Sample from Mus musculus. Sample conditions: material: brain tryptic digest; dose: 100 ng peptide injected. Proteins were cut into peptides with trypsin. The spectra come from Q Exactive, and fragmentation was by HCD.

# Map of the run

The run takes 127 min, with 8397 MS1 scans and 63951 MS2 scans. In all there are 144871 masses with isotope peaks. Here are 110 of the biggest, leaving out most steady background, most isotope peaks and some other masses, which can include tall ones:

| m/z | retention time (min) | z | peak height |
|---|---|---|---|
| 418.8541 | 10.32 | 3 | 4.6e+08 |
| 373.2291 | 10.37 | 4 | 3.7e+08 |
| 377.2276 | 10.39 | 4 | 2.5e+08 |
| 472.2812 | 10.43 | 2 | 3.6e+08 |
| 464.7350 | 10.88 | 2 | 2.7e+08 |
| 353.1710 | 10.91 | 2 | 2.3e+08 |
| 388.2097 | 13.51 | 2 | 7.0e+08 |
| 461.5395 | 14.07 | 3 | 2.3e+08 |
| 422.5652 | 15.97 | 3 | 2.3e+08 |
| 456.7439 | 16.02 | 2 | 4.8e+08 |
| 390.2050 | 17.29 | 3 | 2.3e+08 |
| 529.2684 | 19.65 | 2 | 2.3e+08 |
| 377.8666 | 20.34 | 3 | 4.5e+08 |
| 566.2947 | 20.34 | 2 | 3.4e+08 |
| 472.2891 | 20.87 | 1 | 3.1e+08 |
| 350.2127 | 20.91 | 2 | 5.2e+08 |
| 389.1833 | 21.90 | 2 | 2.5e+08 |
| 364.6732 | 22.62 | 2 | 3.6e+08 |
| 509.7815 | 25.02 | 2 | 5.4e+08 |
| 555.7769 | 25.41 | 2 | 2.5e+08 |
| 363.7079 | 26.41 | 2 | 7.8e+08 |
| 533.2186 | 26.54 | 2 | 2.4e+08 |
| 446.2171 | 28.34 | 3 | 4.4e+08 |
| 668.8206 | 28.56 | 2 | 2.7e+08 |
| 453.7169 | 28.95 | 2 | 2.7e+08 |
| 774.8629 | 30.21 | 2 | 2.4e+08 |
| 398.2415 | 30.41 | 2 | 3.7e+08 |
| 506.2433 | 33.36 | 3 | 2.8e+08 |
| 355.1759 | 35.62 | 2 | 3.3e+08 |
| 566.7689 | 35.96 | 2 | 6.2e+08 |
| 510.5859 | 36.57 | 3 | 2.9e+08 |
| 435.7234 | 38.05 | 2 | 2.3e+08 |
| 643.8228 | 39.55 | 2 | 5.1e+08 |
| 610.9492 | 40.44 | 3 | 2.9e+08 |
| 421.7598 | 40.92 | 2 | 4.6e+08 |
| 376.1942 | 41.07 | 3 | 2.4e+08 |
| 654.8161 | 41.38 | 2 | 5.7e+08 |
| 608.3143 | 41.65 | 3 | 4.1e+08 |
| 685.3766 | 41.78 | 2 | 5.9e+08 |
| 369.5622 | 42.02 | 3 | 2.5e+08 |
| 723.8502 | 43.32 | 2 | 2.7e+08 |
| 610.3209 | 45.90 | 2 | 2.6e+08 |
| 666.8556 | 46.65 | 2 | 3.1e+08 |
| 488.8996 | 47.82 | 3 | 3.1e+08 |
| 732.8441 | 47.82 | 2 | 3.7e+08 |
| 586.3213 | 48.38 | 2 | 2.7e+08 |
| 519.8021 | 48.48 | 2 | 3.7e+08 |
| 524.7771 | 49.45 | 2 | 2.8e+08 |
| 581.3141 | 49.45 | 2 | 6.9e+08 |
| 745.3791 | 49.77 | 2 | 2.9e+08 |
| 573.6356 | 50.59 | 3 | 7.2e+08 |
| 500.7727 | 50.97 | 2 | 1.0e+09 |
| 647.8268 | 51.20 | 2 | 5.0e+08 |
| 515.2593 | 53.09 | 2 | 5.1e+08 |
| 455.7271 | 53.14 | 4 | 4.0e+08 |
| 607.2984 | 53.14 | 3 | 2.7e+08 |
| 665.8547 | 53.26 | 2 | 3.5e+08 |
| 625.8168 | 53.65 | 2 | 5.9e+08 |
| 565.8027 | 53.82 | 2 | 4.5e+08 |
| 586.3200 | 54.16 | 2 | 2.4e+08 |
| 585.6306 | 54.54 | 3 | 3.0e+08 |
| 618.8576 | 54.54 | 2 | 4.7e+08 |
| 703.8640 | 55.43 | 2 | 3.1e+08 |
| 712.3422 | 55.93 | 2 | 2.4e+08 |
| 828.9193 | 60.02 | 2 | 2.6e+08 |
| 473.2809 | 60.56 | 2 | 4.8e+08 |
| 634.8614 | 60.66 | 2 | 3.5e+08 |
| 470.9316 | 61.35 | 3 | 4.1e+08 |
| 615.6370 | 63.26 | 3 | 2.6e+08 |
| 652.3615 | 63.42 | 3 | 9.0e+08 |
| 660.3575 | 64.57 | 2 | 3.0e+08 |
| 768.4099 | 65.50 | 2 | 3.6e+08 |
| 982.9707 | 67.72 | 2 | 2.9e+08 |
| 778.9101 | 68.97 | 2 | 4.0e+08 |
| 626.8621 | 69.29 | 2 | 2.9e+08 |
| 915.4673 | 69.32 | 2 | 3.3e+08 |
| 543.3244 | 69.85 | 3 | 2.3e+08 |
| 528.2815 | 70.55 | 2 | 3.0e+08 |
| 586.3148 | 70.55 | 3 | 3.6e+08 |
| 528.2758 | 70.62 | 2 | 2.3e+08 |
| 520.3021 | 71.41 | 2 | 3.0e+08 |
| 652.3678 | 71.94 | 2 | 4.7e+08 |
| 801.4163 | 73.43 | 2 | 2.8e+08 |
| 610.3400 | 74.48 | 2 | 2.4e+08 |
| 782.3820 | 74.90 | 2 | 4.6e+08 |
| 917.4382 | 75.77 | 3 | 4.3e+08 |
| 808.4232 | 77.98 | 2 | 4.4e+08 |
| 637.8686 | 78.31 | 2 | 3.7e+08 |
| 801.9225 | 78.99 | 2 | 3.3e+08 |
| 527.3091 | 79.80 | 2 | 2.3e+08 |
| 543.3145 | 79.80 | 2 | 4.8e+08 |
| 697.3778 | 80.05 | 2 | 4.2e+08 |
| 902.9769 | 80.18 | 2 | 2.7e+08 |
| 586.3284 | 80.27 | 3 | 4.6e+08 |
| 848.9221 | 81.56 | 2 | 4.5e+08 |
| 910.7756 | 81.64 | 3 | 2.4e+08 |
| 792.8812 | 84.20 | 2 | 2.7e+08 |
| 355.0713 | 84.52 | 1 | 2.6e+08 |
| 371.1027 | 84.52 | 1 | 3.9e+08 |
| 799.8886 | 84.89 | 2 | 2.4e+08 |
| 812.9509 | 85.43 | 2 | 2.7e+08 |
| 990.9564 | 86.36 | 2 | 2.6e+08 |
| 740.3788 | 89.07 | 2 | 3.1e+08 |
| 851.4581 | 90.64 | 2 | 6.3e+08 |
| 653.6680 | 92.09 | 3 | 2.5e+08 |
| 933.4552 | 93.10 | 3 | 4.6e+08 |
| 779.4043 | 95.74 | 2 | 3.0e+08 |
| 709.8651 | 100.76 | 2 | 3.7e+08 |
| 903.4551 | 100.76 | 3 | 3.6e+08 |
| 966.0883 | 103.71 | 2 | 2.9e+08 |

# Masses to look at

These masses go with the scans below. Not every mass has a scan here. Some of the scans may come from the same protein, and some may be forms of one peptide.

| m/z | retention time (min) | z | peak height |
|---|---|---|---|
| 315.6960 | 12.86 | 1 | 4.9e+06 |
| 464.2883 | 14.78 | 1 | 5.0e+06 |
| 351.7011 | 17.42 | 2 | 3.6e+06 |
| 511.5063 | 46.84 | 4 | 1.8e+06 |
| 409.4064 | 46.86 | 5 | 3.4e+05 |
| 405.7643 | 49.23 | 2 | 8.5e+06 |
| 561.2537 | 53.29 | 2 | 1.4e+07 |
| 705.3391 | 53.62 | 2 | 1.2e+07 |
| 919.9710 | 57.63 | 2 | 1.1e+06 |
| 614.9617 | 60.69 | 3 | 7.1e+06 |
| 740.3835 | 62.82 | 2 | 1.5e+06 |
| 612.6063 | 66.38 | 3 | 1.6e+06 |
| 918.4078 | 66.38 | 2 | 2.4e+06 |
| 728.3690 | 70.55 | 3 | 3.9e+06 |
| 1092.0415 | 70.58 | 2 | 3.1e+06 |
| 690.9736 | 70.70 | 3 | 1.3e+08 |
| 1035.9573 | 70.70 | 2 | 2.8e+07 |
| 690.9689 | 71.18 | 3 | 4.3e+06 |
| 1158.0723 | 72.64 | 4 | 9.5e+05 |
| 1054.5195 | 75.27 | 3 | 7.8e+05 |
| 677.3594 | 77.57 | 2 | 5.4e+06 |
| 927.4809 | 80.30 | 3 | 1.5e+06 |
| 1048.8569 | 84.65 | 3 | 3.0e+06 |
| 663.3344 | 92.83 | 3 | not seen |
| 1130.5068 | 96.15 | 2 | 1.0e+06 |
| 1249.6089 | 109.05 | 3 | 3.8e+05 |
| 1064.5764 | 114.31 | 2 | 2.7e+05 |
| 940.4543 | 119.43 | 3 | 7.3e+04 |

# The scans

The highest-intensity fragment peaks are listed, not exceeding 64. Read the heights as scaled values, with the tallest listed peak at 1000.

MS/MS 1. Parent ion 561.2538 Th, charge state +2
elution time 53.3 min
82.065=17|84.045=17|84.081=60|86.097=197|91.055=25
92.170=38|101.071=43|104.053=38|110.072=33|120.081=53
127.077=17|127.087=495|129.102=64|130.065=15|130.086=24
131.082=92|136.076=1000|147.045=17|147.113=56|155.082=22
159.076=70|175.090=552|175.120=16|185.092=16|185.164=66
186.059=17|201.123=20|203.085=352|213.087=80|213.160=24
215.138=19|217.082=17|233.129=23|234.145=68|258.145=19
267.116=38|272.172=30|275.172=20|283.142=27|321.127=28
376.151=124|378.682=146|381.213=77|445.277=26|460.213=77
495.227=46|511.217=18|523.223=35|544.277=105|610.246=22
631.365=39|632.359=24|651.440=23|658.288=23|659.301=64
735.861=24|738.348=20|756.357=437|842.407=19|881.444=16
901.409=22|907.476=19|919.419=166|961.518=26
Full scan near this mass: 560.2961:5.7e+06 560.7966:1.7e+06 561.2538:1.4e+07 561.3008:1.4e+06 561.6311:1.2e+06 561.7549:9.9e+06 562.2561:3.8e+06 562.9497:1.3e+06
Best candidate: AMYPDYFSK 0.99
Source protein: NADH dehydrogenase [ubiquinone] 1 beta subcomplex subunit 9 (Ndufb9, Q9CQJ8)
Peak assignments: imm(K-NH3) = 84.08; imm(M) = 104.05; imm(F) = 120.08; y1-H2O = 129.10; y1-NH3 = 130.09; imm(Y) = 136.08; y1 = 147.11; a2 = 175.09; internal-PD-CO = 185.09; b2 = 203.09; internal-PD = 213.09; y2 = 234.15; internal-YPD = 376.15; y6 2+ = 378.68; y3 = 381.21; y7 2+ = 460.21; y4 = 544.28; internal-PDYFS = 610.25; y5 = 659.30; y6-H2O = 738.35; y6 = 756.36; y7-H2O = 901.41; y7 = 919.42

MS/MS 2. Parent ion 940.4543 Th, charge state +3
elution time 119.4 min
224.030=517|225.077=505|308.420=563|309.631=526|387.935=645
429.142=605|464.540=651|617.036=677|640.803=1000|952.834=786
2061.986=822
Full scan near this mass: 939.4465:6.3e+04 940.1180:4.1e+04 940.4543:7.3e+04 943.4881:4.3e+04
Best candidate: no reliable match

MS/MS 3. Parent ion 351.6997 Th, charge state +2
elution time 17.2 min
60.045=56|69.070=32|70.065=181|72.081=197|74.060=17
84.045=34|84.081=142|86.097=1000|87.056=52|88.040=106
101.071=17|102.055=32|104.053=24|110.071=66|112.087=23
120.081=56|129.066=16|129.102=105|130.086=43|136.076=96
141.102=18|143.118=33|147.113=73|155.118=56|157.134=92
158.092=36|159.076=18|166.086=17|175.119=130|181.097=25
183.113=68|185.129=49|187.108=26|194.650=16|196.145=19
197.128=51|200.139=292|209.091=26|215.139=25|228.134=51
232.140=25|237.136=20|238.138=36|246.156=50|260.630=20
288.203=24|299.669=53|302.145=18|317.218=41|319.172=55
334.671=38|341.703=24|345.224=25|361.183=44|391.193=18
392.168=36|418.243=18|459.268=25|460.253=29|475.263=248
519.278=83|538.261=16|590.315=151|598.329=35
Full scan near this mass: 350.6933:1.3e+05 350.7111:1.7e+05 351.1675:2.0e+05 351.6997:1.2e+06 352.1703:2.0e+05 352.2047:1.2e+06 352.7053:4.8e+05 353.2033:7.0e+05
Best candidate: NLGVSGR 0.98
Source protein: Cytoplasmic dynein 1 heavy chain 1 (Dync1h1, Q9JHU4)
Peak assignments: imm(S) = 60.05; imm(V) = 72.08; imm(L/I) = 86.10; a1 = 87.06; imm(R-NH3) = 112.09; y1-NH3 = 158.09; y1 = 175.12; internal-VS = 187.11; a2 = 200.14; b2 = 228.13; y2 = 232.14; y5 2+ = 238.14; y3-NH3 = 302.15; y3 = 319.17; y4 = 418.24; y5 = 475.26

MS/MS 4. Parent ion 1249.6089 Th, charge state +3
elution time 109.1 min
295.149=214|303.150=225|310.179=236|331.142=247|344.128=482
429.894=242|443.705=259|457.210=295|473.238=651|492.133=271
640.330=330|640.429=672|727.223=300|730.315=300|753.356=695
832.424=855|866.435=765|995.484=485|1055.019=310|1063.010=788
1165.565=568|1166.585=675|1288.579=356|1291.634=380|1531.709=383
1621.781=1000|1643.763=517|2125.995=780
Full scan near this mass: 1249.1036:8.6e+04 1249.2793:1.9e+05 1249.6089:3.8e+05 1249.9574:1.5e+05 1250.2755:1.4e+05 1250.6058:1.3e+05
Best candidate: HLDSSAAAIIDAPMDIPGLNLSQQEYYPYVYYK via the M+1 peak 0.40; HLDSSAAAIIDAPMDIPGLN(+0.98)LSQQEYYPYVYYK 0.25; HLDSSAAAIIDAPMDIPGLNLSQ(+0.98)QEYYPYVYYK 0.10; HLDSSAAAIIDAPMDIPGLNLSQQ(+0.98)EYYPYVYYK 0.10
Source protein: V-type proton ATPase subunit C 1 (Atp6v1c1, Q9Z1G3), if the peptide is right
Peak assignments (top candidate): y2 = 310.18; internal-PMD = 344.13; internal-PMDI = 457.21; y3 = 473.24; b8 = 753.36; y6 = 832.42; b9 = 866.44; y7 = 995.48; y17 2+ = 1063.01; b12 = 1165.57; b16 = 1621.78

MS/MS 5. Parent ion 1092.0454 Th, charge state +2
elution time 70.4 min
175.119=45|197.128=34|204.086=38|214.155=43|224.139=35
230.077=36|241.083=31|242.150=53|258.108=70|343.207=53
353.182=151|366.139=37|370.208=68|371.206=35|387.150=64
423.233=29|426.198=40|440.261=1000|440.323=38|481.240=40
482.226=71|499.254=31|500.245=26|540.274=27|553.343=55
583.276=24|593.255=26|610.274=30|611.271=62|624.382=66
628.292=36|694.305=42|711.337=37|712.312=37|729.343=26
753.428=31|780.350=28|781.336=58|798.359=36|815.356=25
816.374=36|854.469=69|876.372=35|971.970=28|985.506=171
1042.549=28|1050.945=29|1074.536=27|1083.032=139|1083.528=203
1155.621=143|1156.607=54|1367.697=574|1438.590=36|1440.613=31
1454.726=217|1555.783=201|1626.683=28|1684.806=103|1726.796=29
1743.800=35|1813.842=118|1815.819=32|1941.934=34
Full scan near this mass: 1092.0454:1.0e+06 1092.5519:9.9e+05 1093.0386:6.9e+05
Best candidate: QLQEETSPDGIMTEALPPAR 0.99
Source protein: NADH dehydrogenase [ubiquinone] 1 beta subcomplex subunit 9 (Ndufb9, Q9CQJ8)
Peak assignments: y1 = 175.12; a2 = 214.16; b2-H2O = 224.14; b2 = 242.15; internal-QE = 258.11; y3 = 343.21; b3-NH3 = 353.18; b3 = 370.21; internal-QEE = 387.15; y4-NH3 = 423.23; y4 = 440.26; b4-H2O = 481.24; b4-NH3 = 482.23; b4 = 499.25; y5 = 553.34; b5-H2O = 610.27; b5-NH3 = 611.27; y6 = 624.38; b5 = 628.29; b6-H2O = 711.34; b6-NH3 = 712.31; b6 = 729.34; y7 = 753.43; b7-H2O = 798.36; b7 = 816.37; y8 = 854.47; y9 = 985.51; p-H2O 2+ = 1083.03; p-NH3 2+ = 1083.53; y11 = 1155.62; y13 = 1367.70; y14 = 1454.73; y15 = 1555.78; y16 = 1684.81; b16-NH3 = 1726.80; b16 = 1743.80; y17 = 1813.84; y18 = 1941.93

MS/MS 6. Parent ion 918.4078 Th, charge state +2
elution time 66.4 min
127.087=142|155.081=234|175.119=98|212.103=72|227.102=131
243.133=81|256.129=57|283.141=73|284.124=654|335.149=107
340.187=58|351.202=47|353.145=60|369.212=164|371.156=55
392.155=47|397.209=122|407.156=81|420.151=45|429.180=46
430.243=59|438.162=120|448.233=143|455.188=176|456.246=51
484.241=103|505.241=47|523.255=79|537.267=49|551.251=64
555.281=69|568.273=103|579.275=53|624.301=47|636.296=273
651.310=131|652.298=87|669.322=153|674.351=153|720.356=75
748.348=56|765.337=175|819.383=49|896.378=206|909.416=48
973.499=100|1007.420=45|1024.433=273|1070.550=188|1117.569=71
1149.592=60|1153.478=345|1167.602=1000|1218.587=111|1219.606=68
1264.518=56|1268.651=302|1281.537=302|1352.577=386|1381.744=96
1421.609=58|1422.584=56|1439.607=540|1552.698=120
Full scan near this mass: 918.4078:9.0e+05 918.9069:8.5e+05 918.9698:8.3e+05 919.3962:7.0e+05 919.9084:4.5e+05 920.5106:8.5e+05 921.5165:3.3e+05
Best candidate: GPELSAQEQMEGMLC(+57.02)R 0.99
Source protein: Spectrin beta chain (Sptbn2, Q68FG2)
Peak assignments: a2 = 127.09; b2 = 155.08; y1 = 175.12; internal-PE = 227.10; internal-EL = 243.13; a3 = 256.13; b3 = 284.12; y2 = 335.15; internal-PEL = 340.19; a4 = 369.21; b4 = 397.21; y3 = 448.23; a5 = 456.25; b5 = 484.24; b6-H2O = 537.27; b6 = 555.28; y4 = 579.28; y5 = 636.30; y6 = 765.34; y7 = 896.38; y8 = 1024.43; y9 = 1153.48; y10-NH3 = 1264.52; y10 = 1281.54; y11 = 1352.58; y12-NH3 = 1422.58; y12 = 1439.61; y13 = 1552.70

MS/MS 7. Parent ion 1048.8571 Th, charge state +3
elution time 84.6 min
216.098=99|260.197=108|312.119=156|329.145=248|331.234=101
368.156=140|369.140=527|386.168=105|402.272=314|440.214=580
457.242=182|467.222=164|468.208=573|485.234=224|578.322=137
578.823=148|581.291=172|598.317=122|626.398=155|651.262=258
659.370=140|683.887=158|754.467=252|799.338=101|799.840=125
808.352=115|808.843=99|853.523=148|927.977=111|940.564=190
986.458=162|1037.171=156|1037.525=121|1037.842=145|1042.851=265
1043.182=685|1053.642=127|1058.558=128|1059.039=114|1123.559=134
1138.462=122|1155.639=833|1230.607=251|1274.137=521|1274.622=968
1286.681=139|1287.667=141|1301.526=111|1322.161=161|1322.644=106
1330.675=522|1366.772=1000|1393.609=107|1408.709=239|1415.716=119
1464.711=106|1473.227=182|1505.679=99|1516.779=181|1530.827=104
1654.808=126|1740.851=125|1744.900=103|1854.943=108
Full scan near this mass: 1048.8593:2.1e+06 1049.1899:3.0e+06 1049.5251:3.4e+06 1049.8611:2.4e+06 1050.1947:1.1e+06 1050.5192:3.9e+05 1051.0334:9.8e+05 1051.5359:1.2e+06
Best candidate: QAEGVLSSQEYVLSHTEMPGTLQAADAAIK 0.99
Source protein: Spectrin beta chain (Sptbn2, Q68FG2)
Peak assignments: internal-SQ = 216.10; y2 = 260.20; b3-NH3 = 312.12; b3 = 329.15; y3 = 331.23; b4-H2O = 368.16; b4-NH3 = 369.14; b4 = 386.17; y4 = 402.27; a5 = 457.24; b5-H2O = 467.22; b5-NH3 = 468.21; b5 = 485.23; y12 2+ = 578.32; y12 2+ iso1 = 578.82; b6-NH3 = 581.29; b6 = 598.32; y7 = 659.37; b18-H2O 2+ = 986.46; p-H2O 3+ = 1042.85; p-NH3 3+ = 1043.18; y12 = 1155.64; y23 2+ = 1230.61; y24 2+ = 1274.14; y13 = 1286.68; y25-NH3 2+ = 1322.16; y25 2+ = 1330.68; y27 2+ = 1408.71; y14 = 1415.72; y28-NH3 2+ = 1464.71; y28 2+ = 1473.23; y15 = 1516.78; y17 = 1740.85

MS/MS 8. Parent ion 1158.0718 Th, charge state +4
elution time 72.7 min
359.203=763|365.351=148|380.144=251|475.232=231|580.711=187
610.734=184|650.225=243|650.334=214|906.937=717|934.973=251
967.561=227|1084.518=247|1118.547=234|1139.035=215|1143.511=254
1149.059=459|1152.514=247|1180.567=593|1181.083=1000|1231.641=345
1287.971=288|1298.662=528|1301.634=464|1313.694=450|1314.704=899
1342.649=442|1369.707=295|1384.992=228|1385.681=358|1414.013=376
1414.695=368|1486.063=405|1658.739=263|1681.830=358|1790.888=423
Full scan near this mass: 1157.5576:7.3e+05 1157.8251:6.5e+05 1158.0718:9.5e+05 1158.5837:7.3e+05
Best candidate: unknown

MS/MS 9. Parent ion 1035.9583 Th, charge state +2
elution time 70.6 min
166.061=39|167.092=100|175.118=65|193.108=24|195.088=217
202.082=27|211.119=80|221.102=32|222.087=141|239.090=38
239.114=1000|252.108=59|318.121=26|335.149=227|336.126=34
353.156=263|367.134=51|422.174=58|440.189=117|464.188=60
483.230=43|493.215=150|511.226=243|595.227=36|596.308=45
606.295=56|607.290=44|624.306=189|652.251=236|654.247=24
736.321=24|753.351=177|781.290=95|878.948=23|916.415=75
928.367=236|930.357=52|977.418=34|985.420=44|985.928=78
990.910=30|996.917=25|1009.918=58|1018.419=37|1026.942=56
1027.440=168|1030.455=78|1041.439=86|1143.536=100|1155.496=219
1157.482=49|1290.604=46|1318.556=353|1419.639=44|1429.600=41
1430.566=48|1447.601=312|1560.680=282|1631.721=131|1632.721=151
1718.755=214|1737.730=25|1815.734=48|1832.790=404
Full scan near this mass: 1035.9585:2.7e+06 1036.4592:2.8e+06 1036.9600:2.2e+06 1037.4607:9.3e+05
Best candidate: THNSALEYNIFEGMEC(+57.02)R 0.99
Source protein: Dihydropyrimidinase-related protein 2 (Dpysl2, O08553)
Peak assignments: y1 = 175.12; internal-NS = 202.08; a2 = 211.12; b2-H2O = 221.10; b2 = 239.11; internal-HN = 252.11; y2-NH3 = 318.12; y2 = 335.15; b3-NH3 = 336.13; b3 = 353.16; b4-H2O = 422.17; b4 = 440.19; y3 = 464.19; a5 = 483.23; b5-H2O = 493.22; b5 = 511.23; y4 = 595.23; b6-H2O = 606.30; b6-NH3 = 607.29; b6 = 624.31; y5 = 652.25; b7-NH3 = 736.32; b7 = 753.35; y6 = 781.29; b8 = 916.42; y7 = 928.37; y16 2+ = 985.42; y16 2+ iso1 = 985.93; p-H2O 2+ = 1026.94; p-NH3 2+ = 1027.44; b9 = 1030.46; y8 = 1041.44; b10 = 1143.54; y9 = 1155.50; b11 = 1290.60; y10 = 1318.56; b12 = 1419.64; y11-H2O = 1429.60; y11-NH3 = 1430.57; y11 = 1447.60; y12 = 1560.68; y13 = 1631.72; y13 iso1 = 1632.72; y14 = 1718.76; y15-NH3 = 1815.73; y15 = 1832.79

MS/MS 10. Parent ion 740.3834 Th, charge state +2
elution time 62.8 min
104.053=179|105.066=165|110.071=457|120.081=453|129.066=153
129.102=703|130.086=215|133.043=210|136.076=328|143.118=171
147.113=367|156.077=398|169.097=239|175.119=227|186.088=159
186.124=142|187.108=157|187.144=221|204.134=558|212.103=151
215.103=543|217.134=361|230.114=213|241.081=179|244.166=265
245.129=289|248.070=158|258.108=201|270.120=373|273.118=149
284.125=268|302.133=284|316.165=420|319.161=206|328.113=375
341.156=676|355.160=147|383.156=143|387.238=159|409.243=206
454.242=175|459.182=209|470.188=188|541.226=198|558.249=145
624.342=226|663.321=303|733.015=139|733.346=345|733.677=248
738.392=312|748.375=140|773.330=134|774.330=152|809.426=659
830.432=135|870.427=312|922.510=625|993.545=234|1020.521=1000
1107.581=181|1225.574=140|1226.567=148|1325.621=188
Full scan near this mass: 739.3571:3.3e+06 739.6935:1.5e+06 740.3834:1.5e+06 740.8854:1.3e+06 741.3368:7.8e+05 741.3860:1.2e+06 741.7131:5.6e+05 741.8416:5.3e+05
Best candidate: VDSANALANGLIAGGH 0.99
Source protein: Spectrin beta chain (Sptbn2, Q68FG2)
Peak assignments: imm(H) = 110.07; y1 = 156.08; internal-AGG = 186.09; a2 = 187.11; b2 = 215.10; y3 = 270.12; internal-SAN = 273.12; b3-H2O = 284.13; b3 = 302.13; y4 = 341.16; b4-H2O = 355.16; y5 = 454.24; b5-NH3 = 470.19; b6-NH3 = 541.23; b6 = 558.25; y7 = 624.34; y8 = 738.39; y9 = 809.43; y10 = 922.51; y11 = 993.55; y12 = 1107.58

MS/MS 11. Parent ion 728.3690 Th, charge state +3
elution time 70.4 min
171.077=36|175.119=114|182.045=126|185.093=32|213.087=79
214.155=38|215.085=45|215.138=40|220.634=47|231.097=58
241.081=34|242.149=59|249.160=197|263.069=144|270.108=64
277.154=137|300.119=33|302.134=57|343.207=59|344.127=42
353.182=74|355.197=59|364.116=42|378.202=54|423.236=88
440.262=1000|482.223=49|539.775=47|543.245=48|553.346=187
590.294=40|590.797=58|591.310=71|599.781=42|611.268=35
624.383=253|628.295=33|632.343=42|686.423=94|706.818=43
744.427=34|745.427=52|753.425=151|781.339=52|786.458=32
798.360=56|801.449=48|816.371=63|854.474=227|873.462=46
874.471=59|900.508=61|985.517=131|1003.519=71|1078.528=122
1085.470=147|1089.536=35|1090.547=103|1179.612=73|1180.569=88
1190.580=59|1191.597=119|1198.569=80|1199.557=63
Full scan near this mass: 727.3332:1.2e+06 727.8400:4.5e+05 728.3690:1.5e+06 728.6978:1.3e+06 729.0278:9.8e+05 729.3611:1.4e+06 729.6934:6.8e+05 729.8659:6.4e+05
The same neutral mass as scan 5, in a different charge state and at about the same time. Shared peaks include scan 5's y1, y3, y4, y5, y6, y7, y8 and y9.
Best candidate: QLQEETSPDGIMTEALPPAR 0.99
Source protein: NADH dehydrogenase [ubiquinone] 1 beta subcomplex subunit 9 (Ndufb9, Q9CQJ8)
Peak assignments: y1 = 175.12; internal-SP = 185.09; internal-PD = 213.09; a2 = 214.16; y4 2+ = 220.63; internal-ET = 231.10; b2 = 242.15; internal-PDG = 270.11; internal-SPD = 300.12; internal-TEA = 302.13; y3 = 343.21; b3-NH3 = 353.18; y4-NH3 = 423.24; y4 = 440.26; b4-NH3 = 482.22; y5 = 553.35; b5-NH3 = 611.27; y6 = 624.38; b5 = 628.30; y7 = 753.43; b7-H2O = 798.36; b7 = 816.37; y8 = 854.47; y9 = 985.52; b10 = 1085.47; b11 = 1198.57

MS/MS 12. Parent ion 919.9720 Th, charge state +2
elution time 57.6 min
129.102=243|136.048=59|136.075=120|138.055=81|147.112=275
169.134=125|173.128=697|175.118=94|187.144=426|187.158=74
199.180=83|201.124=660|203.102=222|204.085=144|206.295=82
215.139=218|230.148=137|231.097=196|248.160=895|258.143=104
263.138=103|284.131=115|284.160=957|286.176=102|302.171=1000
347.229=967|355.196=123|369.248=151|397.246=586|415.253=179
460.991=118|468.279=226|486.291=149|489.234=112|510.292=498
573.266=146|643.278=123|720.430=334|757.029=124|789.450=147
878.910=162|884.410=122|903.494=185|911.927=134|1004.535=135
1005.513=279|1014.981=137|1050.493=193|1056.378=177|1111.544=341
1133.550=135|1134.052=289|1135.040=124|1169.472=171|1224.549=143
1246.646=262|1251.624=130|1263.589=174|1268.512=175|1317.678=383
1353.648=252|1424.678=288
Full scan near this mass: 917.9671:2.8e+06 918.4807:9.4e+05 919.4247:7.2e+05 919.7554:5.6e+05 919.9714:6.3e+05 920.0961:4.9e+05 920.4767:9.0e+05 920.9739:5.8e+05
Best candidate: no peptide assigned

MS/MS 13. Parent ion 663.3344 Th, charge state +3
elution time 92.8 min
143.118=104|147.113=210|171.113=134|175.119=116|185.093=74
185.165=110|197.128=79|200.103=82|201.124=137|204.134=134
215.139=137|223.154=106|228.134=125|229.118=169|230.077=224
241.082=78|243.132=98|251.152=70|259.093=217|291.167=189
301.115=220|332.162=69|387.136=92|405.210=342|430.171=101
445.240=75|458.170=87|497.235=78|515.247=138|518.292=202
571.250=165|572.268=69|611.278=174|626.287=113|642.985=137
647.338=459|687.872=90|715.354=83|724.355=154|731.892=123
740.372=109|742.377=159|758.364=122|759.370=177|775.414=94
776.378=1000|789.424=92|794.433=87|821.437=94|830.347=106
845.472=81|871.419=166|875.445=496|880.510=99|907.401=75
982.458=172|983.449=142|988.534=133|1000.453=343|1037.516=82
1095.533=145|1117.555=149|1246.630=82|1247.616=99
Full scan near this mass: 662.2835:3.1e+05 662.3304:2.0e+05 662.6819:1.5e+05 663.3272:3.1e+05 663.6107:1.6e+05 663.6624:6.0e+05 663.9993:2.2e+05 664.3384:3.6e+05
Best candidate: VAGTGEGGLEELVEELNSGK 0.99
Source protein: Drebrin-like protein (Dbnl, Q62418)
Peak assignments: a2 = 143.12; y1 = 147.11; b2 = 171.11; internal-VE-CO = 201.12; y2 = 204.13; internal-LE-CO = 215.14; b3 = 228.13; internal-VE = 229.12; internal-EE-H2O = 241.08; internal-LE = 243.13; internal-EE = 259.09; y3 = 291.17; internal-GEGG = 301.12; y4 = 405.21; b6-H2O = 497.24; b6 = 515.25; y5 = 518.29; b7 = 572.27; b8-H2O = 611.28; y6 = 647.34; b9-H2O = 724.36; b9 = 742.38; y7-H2O = 758.36; y7 = 776.38; b10 = 871.42; y8 = 875.45; b11-H2O = 982.46; y9 = 988.53; b11 = 1000.45; b12-H2O = 1095.53; y11 = 1246.63

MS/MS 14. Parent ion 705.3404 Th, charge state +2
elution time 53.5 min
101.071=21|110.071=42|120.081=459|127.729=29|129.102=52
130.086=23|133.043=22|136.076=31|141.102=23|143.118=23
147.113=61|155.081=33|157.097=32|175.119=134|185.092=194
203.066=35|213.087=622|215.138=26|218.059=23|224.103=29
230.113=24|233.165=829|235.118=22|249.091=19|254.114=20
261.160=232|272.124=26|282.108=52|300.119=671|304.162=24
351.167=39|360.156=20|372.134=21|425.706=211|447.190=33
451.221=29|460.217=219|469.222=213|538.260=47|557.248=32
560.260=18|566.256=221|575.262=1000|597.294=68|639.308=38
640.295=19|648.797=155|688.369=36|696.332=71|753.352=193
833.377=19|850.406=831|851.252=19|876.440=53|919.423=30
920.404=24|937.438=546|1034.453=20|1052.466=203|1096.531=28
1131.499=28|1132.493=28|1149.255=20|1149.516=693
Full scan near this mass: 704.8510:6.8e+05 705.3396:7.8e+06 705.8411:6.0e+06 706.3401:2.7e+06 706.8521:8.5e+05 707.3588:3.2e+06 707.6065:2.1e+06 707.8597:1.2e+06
Best candidate: IFPDSPGGTSFER 0.99
Source protein: NADH dehydrogenase [ubiquinone] 1 beta subcomplex subunit 9 (Ndufb9, Q9CQJ8)
Peak assignments: imm(F) = 120.08; internal-PG = 155.08; internal-SP-CO = 157.10; y1 = 175.12; internal-SP = 185.09; internal-DS = 203.07; internal-PD = 213.09; a2 = 233.17; b2 = 261.16; internal-PDS-H2O = 282.11; internal-PDS = 300.12; y2 = 304.16; internal-FPD = 360.16; y8 2+ = 425.71; internal-FPDS = 447.19; y9-H2O 2+ = 460.22; y9 2+ = 469.22; y4 = 538.26; y11-H2O 2+ = 566.26; y11 2+ = 575.26; y5 = 639.31; y12 2+ = 648.80; y6 = 696.33; y7 = 753.35; y8-NH3 = 833.38; y8 = 850.41; y9-H2O = 919.42; y9-NH3 = 920.40; y9 = 937.44; y10-H2O = 1034.45; y10 = 1052.47; y11-H2O = 1131.50; y11-NH3 = 1132.49; y11 = 1149.52

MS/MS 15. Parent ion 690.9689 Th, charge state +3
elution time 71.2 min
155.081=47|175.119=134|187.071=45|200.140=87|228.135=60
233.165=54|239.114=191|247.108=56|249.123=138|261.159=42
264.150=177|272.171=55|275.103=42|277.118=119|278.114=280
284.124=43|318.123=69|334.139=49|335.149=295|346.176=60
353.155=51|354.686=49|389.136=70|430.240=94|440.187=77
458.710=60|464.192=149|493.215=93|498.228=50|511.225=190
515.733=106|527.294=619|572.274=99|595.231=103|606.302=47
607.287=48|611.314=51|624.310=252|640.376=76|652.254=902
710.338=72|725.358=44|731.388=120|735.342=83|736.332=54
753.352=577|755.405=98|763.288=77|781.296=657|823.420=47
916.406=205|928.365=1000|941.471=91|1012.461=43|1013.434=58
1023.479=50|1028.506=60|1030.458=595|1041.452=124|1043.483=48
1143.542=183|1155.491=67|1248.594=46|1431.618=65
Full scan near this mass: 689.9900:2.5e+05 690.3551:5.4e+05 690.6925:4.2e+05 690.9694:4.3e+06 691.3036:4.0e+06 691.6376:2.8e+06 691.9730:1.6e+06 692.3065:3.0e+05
The same neutral mass as scan 9, in a different charge state. Shared peaks include that scan's y2, y3, y4, y5, y6, y7, y8 and y9.
Best candidate: THNSALEYNIFEGMEC(+57.02)R 0.99
Source protein: Dihydropyrimidinase-related protein 2 (Dpysl2, O08553)
Peak assignments: y1 = 175.12; internal-EG = 187.07; internal-NI-CO = 200.14; internal-NI = 228.14; internal-IF-CO = 233.17; b2 = 239.11; internal-FE-CO = 249.12; internal-IF = 261.16; internal-FE = 277.12; internal-YN = 278.11; y2-NH3 = 318.12; internal-FEG = 334.14; y2 = 335.15; b3 = 353.16; b4 = 440.19; b8 2+ = 458.71; y3 = 464.19; b5-H2O = 493.22; b5 = 511.23; b9 2+ = 515.73; b10 2+ = 572.27; y4 = 595.23; b6-H2O = 606.30; b6-NH3 = 607.29; b6 = 624.31; y5 = 652.25; a7 = 725.36; b7-H2O = 735.34; b7-NH3 = 736.33; b7 = 753.35; y6-H2O = 763.29; y6 = 781.30; y7 = 928.37; b9-NH3 = 1013.43; b9 = 1030.46; y8 = 1041.45; b10 = 1143.54; y9 = 1155.49

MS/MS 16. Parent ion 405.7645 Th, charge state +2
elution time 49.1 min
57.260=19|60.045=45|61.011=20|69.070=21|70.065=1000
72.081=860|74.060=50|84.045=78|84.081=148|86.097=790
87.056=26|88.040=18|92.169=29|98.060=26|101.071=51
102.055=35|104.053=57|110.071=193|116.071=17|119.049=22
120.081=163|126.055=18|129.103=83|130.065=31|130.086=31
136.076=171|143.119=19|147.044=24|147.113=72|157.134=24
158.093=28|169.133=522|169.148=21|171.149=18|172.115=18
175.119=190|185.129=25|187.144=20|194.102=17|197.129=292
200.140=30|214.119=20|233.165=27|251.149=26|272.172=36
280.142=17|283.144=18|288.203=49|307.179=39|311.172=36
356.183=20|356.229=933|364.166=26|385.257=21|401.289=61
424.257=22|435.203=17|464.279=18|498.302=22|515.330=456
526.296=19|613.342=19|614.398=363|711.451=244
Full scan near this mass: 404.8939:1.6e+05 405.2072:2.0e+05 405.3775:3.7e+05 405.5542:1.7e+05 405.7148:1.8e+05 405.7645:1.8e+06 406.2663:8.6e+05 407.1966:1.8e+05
Best candidate: VPVNLLR 0.99
Source protein: Cytoplasmic dynein 1 heavy chain 1 (Dync1h1, Q9JHU4)
Peak assignments: imm(P) = 70.07; imm(V) = 72.08; imm(L/I) = 86.10; imm(N) = 87.06; y1-NH3 = 158.09; a2 = 169.13; y1 = 175.12; b2 = 197.13; internal-VN = 214.12; y2 = 288.20; internal-PVN = 311.17; y6 2+ = 356.23; y3 = 401.29; internal-PVNL = 424.26; y4-NH3 = 498.30; y4 = 515.33; y5 = 614.40; y6 = 711.45

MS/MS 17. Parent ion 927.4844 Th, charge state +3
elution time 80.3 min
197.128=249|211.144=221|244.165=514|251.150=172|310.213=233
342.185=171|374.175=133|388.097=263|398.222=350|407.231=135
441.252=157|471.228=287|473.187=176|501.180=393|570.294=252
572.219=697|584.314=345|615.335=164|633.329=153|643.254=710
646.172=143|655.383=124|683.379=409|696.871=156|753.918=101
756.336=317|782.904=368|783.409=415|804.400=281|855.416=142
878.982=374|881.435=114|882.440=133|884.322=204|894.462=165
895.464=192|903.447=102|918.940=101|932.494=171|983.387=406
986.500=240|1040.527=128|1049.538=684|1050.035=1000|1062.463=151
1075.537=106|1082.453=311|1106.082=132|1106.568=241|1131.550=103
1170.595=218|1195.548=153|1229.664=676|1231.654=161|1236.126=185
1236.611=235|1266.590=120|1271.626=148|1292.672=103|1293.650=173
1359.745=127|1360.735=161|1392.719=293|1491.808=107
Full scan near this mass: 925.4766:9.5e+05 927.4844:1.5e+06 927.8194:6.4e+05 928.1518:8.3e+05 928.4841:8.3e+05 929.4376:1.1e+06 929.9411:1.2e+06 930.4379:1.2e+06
Best candidate: VPLMELPTYTGSVYPTVKPYHYPK 0.99
Source protein: A-type potassium channel modulatory protein DPP6 (Dpp6, Q9Z218)
Peak assignments: b2 = 197.13; y2 = 244.17; b3 = 310.21; internal-PLM = 342.19; internal-LME = 374.18; y3 = 407.23; b4 = 441.25; internal-PLME = 471.23; b5 = 570.29; internal-PLMEL = 584.31; y10 2+ = 615.34; a6 = 655.38; b6 = 683.38; y11 2+ = 696.87; y6 = 804.40; y23 3+ = 894.46; y7 = 932.49; y18-H2O 2+ = 1040.53; y18 2+ = 1049.54; y18 2+ iso1 = 1050.04; y19 2+ = 1106.08; y20 2+ = 1170.60; y10 = 1229.66; y21 2+ = 1236.13; b12-H2O = 1271.63; y22 2+ = 1292.67; y11 = 1392.72; y12 = 1491.81

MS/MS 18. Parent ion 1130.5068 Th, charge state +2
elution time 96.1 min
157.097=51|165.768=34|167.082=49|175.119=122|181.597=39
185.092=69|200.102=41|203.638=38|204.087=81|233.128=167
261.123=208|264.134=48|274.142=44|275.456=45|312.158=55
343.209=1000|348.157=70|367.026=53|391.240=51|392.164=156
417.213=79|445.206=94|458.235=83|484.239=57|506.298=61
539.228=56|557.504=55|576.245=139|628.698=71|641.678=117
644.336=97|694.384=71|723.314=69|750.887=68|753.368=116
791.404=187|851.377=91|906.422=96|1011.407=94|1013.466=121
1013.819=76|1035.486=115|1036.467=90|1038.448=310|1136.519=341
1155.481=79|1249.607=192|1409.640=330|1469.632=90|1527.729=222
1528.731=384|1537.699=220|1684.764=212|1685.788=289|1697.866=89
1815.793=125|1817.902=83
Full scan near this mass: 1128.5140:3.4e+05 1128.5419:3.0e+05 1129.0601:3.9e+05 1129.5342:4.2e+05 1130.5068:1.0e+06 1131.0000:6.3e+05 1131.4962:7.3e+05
Best candidate: PSPYMFQC(+57.02)ITEDFSVDPAR 0.99
Source protein: Chronophin (Pdxp, P60487)
Peak assignments: a2 = 157.10; b2-H2O = 167.08; y1 = 175.12; b2 = 185.09; internal-PY-CO = 233.13; internal-PY = 261.12; b3-H2O = 264.13; internal-VDP = 312.16; y3 = 343.21; internal-SPY = 348.16; internal-PYM = 392.16; a4 = 417.21; b4 = 445.21; y4 = 458.24; internal-PYMF = 539.23; b5 = 576.25; y6 = 644.34; b6 = 723.31; y7 = 791.40; b7 = 851.38; y8 = 906.42; b8 = 1011.41; y9 = 1035.49; y10 = 1136.52; y11 = 1249.61; y12 = 1409.64; y13 = 1537.70; y14 = 1684.76; y15 = 1815.79

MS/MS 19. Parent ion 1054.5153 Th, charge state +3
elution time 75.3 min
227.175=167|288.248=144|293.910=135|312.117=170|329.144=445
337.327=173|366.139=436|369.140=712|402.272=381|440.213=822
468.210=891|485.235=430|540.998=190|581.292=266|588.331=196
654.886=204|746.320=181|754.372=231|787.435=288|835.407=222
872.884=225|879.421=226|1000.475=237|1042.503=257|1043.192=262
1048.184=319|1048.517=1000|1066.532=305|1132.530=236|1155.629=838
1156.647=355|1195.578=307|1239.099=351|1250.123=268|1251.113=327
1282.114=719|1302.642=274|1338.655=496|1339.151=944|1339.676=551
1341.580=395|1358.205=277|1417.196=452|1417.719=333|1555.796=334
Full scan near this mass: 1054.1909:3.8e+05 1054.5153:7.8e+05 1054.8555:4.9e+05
Compared with scan 7, the neutral mass is about 16.97 Da heavier. Shared peaks include scan 7's b3, b5, y4 and y12. Shifted by that mass, divided by the ion's charge: that scan's y23 2+ to 1239.10, y25 2+ to 1339.15, y27 2+ to 1417.20.
Best candidate: QAEGVLSSQ(+0.98)EYVLSHTEM(+15.99)PGTLQAADAAIK 0.80; QAEGVLSSQEYVLSHTEM(+15.99)PGTLQAADAAIK via the M+1 peak 0.05
Source protein: Spectrin beta chain (Sptbn2, Q68FG2)
Peak assignments (top candidate): b3-NH3 = 312.12; b3 = 329.14; b4-NH3 = 369.14; y4 = 402.27; b5-NH3 = 468.21; b5 = 485.24; b6-NH3 = 581.29; y6 = 588.33; b8-H2O = 754.37; y8 = 787.44; y16 2+ = 835.41; p-H2O 3+ = 1048.52; y20 2+ = 1066.53; y12 = 1155.63; y22 2+ = 1195.58; y23 2+ = 1239.10; y25 2+ = 1339.15; y27 2+ = 1417.20

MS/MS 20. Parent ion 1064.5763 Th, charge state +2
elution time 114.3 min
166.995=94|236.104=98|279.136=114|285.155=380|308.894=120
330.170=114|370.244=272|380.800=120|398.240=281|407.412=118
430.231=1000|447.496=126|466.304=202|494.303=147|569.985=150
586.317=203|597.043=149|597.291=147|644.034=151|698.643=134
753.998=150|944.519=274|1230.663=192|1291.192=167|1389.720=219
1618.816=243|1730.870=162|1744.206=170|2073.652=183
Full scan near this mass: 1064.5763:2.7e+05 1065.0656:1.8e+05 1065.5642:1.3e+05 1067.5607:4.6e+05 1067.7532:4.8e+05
Best candidate: IGNILDLC(+57.02)TALSALSGVPADK 0.90
Source protein: Ubiquitin carboxyl-terminal hydrolase 15 (Usp15, Q8R5H1)
Peak assignments: b3 = 285.16; a4 = 370.24; b4 = 398.24; y4 = 430.23; b5-NH3 = 494.30; y6 = 586.32; y10 = 944.52; y14 = 1389.72; y17 = 1730.87

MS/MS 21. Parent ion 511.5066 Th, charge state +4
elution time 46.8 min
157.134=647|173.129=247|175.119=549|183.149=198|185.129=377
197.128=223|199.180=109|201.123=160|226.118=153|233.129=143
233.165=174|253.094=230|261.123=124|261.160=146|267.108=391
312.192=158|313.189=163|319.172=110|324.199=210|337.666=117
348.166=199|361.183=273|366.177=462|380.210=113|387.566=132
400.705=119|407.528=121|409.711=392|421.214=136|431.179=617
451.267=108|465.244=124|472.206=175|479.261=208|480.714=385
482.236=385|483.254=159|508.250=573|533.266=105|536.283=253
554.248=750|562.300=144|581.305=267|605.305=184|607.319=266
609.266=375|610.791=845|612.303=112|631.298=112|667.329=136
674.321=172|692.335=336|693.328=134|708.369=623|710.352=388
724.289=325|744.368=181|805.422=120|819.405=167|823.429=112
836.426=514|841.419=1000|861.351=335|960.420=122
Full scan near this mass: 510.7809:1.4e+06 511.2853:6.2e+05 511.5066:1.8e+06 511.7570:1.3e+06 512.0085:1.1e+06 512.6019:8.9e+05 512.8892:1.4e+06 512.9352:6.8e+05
Best candidate: HEVIGSSLLFVHDHC(+57.02)HR 0.99
Source protein: Inositol-trisphosphate 3-kinase A (Itpka, Q8R071)
Peak assignments: internal-SL-CO = 173.13; y1 = 175.12; internal-SL = 201.12; internal-LF-CO = 233.17; internal-HD = 253.09; internal-LF = 261.16; b2 = 267.11; b3-H2O = 348.17; b3 = 366.18; y9 3+ = 407.53; y6 2+ = 431.18; a4 = 451.27; y3 = 472.21; b4 = 479.26; y7 2+ = 480.71; b5 = 536.28; y8 2+ = 554.25; b6-H2O = 605.31; y4 = 609.27; y9 2+ = 610.79; y10 2+ = 667.33; b7-H2O = 692.34; b7 = 710.35; y5 = 724.29; b8-H2O = 805.42; b8 = 823.43; y6 = 861.35; y7 = 960.42

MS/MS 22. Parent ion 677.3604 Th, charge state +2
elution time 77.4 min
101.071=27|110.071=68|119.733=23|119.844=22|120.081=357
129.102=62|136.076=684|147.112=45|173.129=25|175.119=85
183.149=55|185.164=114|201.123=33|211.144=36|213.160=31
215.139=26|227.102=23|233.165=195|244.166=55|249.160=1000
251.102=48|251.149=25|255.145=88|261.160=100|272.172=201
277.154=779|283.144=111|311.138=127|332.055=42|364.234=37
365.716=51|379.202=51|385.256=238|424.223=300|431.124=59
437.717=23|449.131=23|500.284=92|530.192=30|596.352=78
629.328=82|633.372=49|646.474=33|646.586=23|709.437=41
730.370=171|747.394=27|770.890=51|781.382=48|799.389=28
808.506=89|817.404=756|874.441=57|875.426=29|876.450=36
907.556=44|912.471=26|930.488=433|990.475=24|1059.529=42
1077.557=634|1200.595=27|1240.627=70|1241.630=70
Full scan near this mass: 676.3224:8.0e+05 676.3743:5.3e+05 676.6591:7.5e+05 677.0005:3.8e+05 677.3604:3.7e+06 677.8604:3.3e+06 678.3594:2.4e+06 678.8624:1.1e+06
Best candidate: IYFLSTEDLPR 0.99
Source protein: A-type potassium channel modulatory protein DPP6 (Dpp6, Q9Z218)
Peak assignments: imm(F) = 120.08; imm(Y) = 136.08; internal-LS-CO = 173.13; y1 = 175.12; internal-LP-CO = 183.15; internal-LS = 201.12; internal-LP = 211.14; internal-FL-CO = 233.17; a2 = 249.16; y2-NH3 = 255.15; internal-FL = 261.16; y2 = 272.17; b2 = 277.15; internal-YF-CO = 283.14; internal-YF = 311.14; y3 = 385.26; b3 = 424.22; y4 = 500.28; y5 = 629.33; y6 = 730.37; y7-H2O = 799.39; y7 = 817.40; y8-H2O = 912.47; y8 = 930.49; y9 = 1077.56; y10 = 1240.63; y10 iso1 = 1241.63

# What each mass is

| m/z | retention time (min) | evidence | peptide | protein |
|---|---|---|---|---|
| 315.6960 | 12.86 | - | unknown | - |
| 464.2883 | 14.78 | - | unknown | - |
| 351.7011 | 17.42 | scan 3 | NLGVSGR | Dync1h1 |
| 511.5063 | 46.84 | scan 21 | HEVIGSSLLFVHDHC(+57.02)HR | Itpka |
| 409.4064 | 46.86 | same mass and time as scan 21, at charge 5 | HEVIGSSLLFVHDHC(+57.02)HR | Itpka |
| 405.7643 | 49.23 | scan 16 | VPVNLLR | Dync1h1 |
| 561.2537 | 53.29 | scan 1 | AMYPDYFSK | Ndufb9 |
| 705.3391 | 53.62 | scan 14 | IFPDSPGGTSFER | Ndufb9 |
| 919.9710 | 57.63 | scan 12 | unknown | - |
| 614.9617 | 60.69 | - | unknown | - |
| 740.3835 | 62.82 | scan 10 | VDSANALANGLIAGGH | Sptbn2 |
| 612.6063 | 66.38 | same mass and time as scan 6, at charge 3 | GPELSAQEQMEGMLC(+57.02)R | Sptbn2 |
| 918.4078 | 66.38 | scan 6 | GPELSAQEQMEGMLC(+57.02)R | Sptbn2 |
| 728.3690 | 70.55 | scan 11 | QLQEETSPDGIMTEALPPAR | Ndufb9 |
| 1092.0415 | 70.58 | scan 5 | QLQEETSPDGIMTEALPPAR | Ndufb9 |
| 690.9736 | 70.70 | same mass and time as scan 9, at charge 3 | THNSALEYNIFEGMEC(+57.02)R | Dpysl2 |
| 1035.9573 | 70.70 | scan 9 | THNSALEYNIFEGMEC(+57.02)R | Dpysl2 |
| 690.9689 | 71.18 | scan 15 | THNSALEYNIFEGMEC(+57.02)R | Dpysl2 |
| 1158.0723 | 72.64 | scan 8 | unknown | - |
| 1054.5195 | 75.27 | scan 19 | QAEGVLSSQ(+0.98)EYVLSHTEM(+15.99)PGTLQAADAAIK (uncertain) | Sptbn2 |
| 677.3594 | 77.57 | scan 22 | IYFLSTEDLPR | Dpp6 |
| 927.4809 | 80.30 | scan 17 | VPLMELPTYTGSVYPTVKPYHYPK | Dpp6 |
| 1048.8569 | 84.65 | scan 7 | QAEGVLSSQEYVLSHTEMPGTLQAADAAIK | Sptbn2 |
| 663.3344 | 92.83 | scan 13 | VAGTGEGGLEELVEELNSGK | Dbnl |
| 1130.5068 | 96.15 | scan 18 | PSPYMFQC(+57.02)ITEDFSVDPAR | Pdxp |
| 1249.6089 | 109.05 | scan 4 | HLDSSAAAIIDAPMDIPGLNLSQQEYYPYVYYK via the M+1 peak (only a guess) | Atp6v1c1, if the peptide is right |
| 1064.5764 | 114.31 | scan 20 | IGNILDLC(+57.02)TALSALSGVPADK | Usp15 |
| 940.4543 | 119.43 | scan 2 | unknown | - |

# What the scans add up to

- Scans 1, 5, 11 and 14: 3 peptides of NADH dehydrogenase [ubiquinone] 1 beta subcomplex subunit 9 (Ndufb9, Q9CQJ8). These scans cover residues 81-93, 113-121 and 139-158 of its 179 residues.
- Scans 3 and 16: 2 peptides of Cytoplasmic dynein 1 heavy chain 1 (Dync1h1, Q9JHU4). These scans cover residues 708-714 and 4132-4138 of its 4644 residues.
- Scans 6, 7, 10 and 19: 3 peptides of Spectrin beta chain (Sptbn2, Q68FG2). These scans cover residues 1183-1212, 1751-1766 and 2212-2227 of its 2388 residues.
- Scans 17 and 22: 2 peptides of A-type potassium channel modulatory protein DPP6 (Dpp6, Q9Z218). These scans cover residues 262-285 and 439-449 of its 804 residues.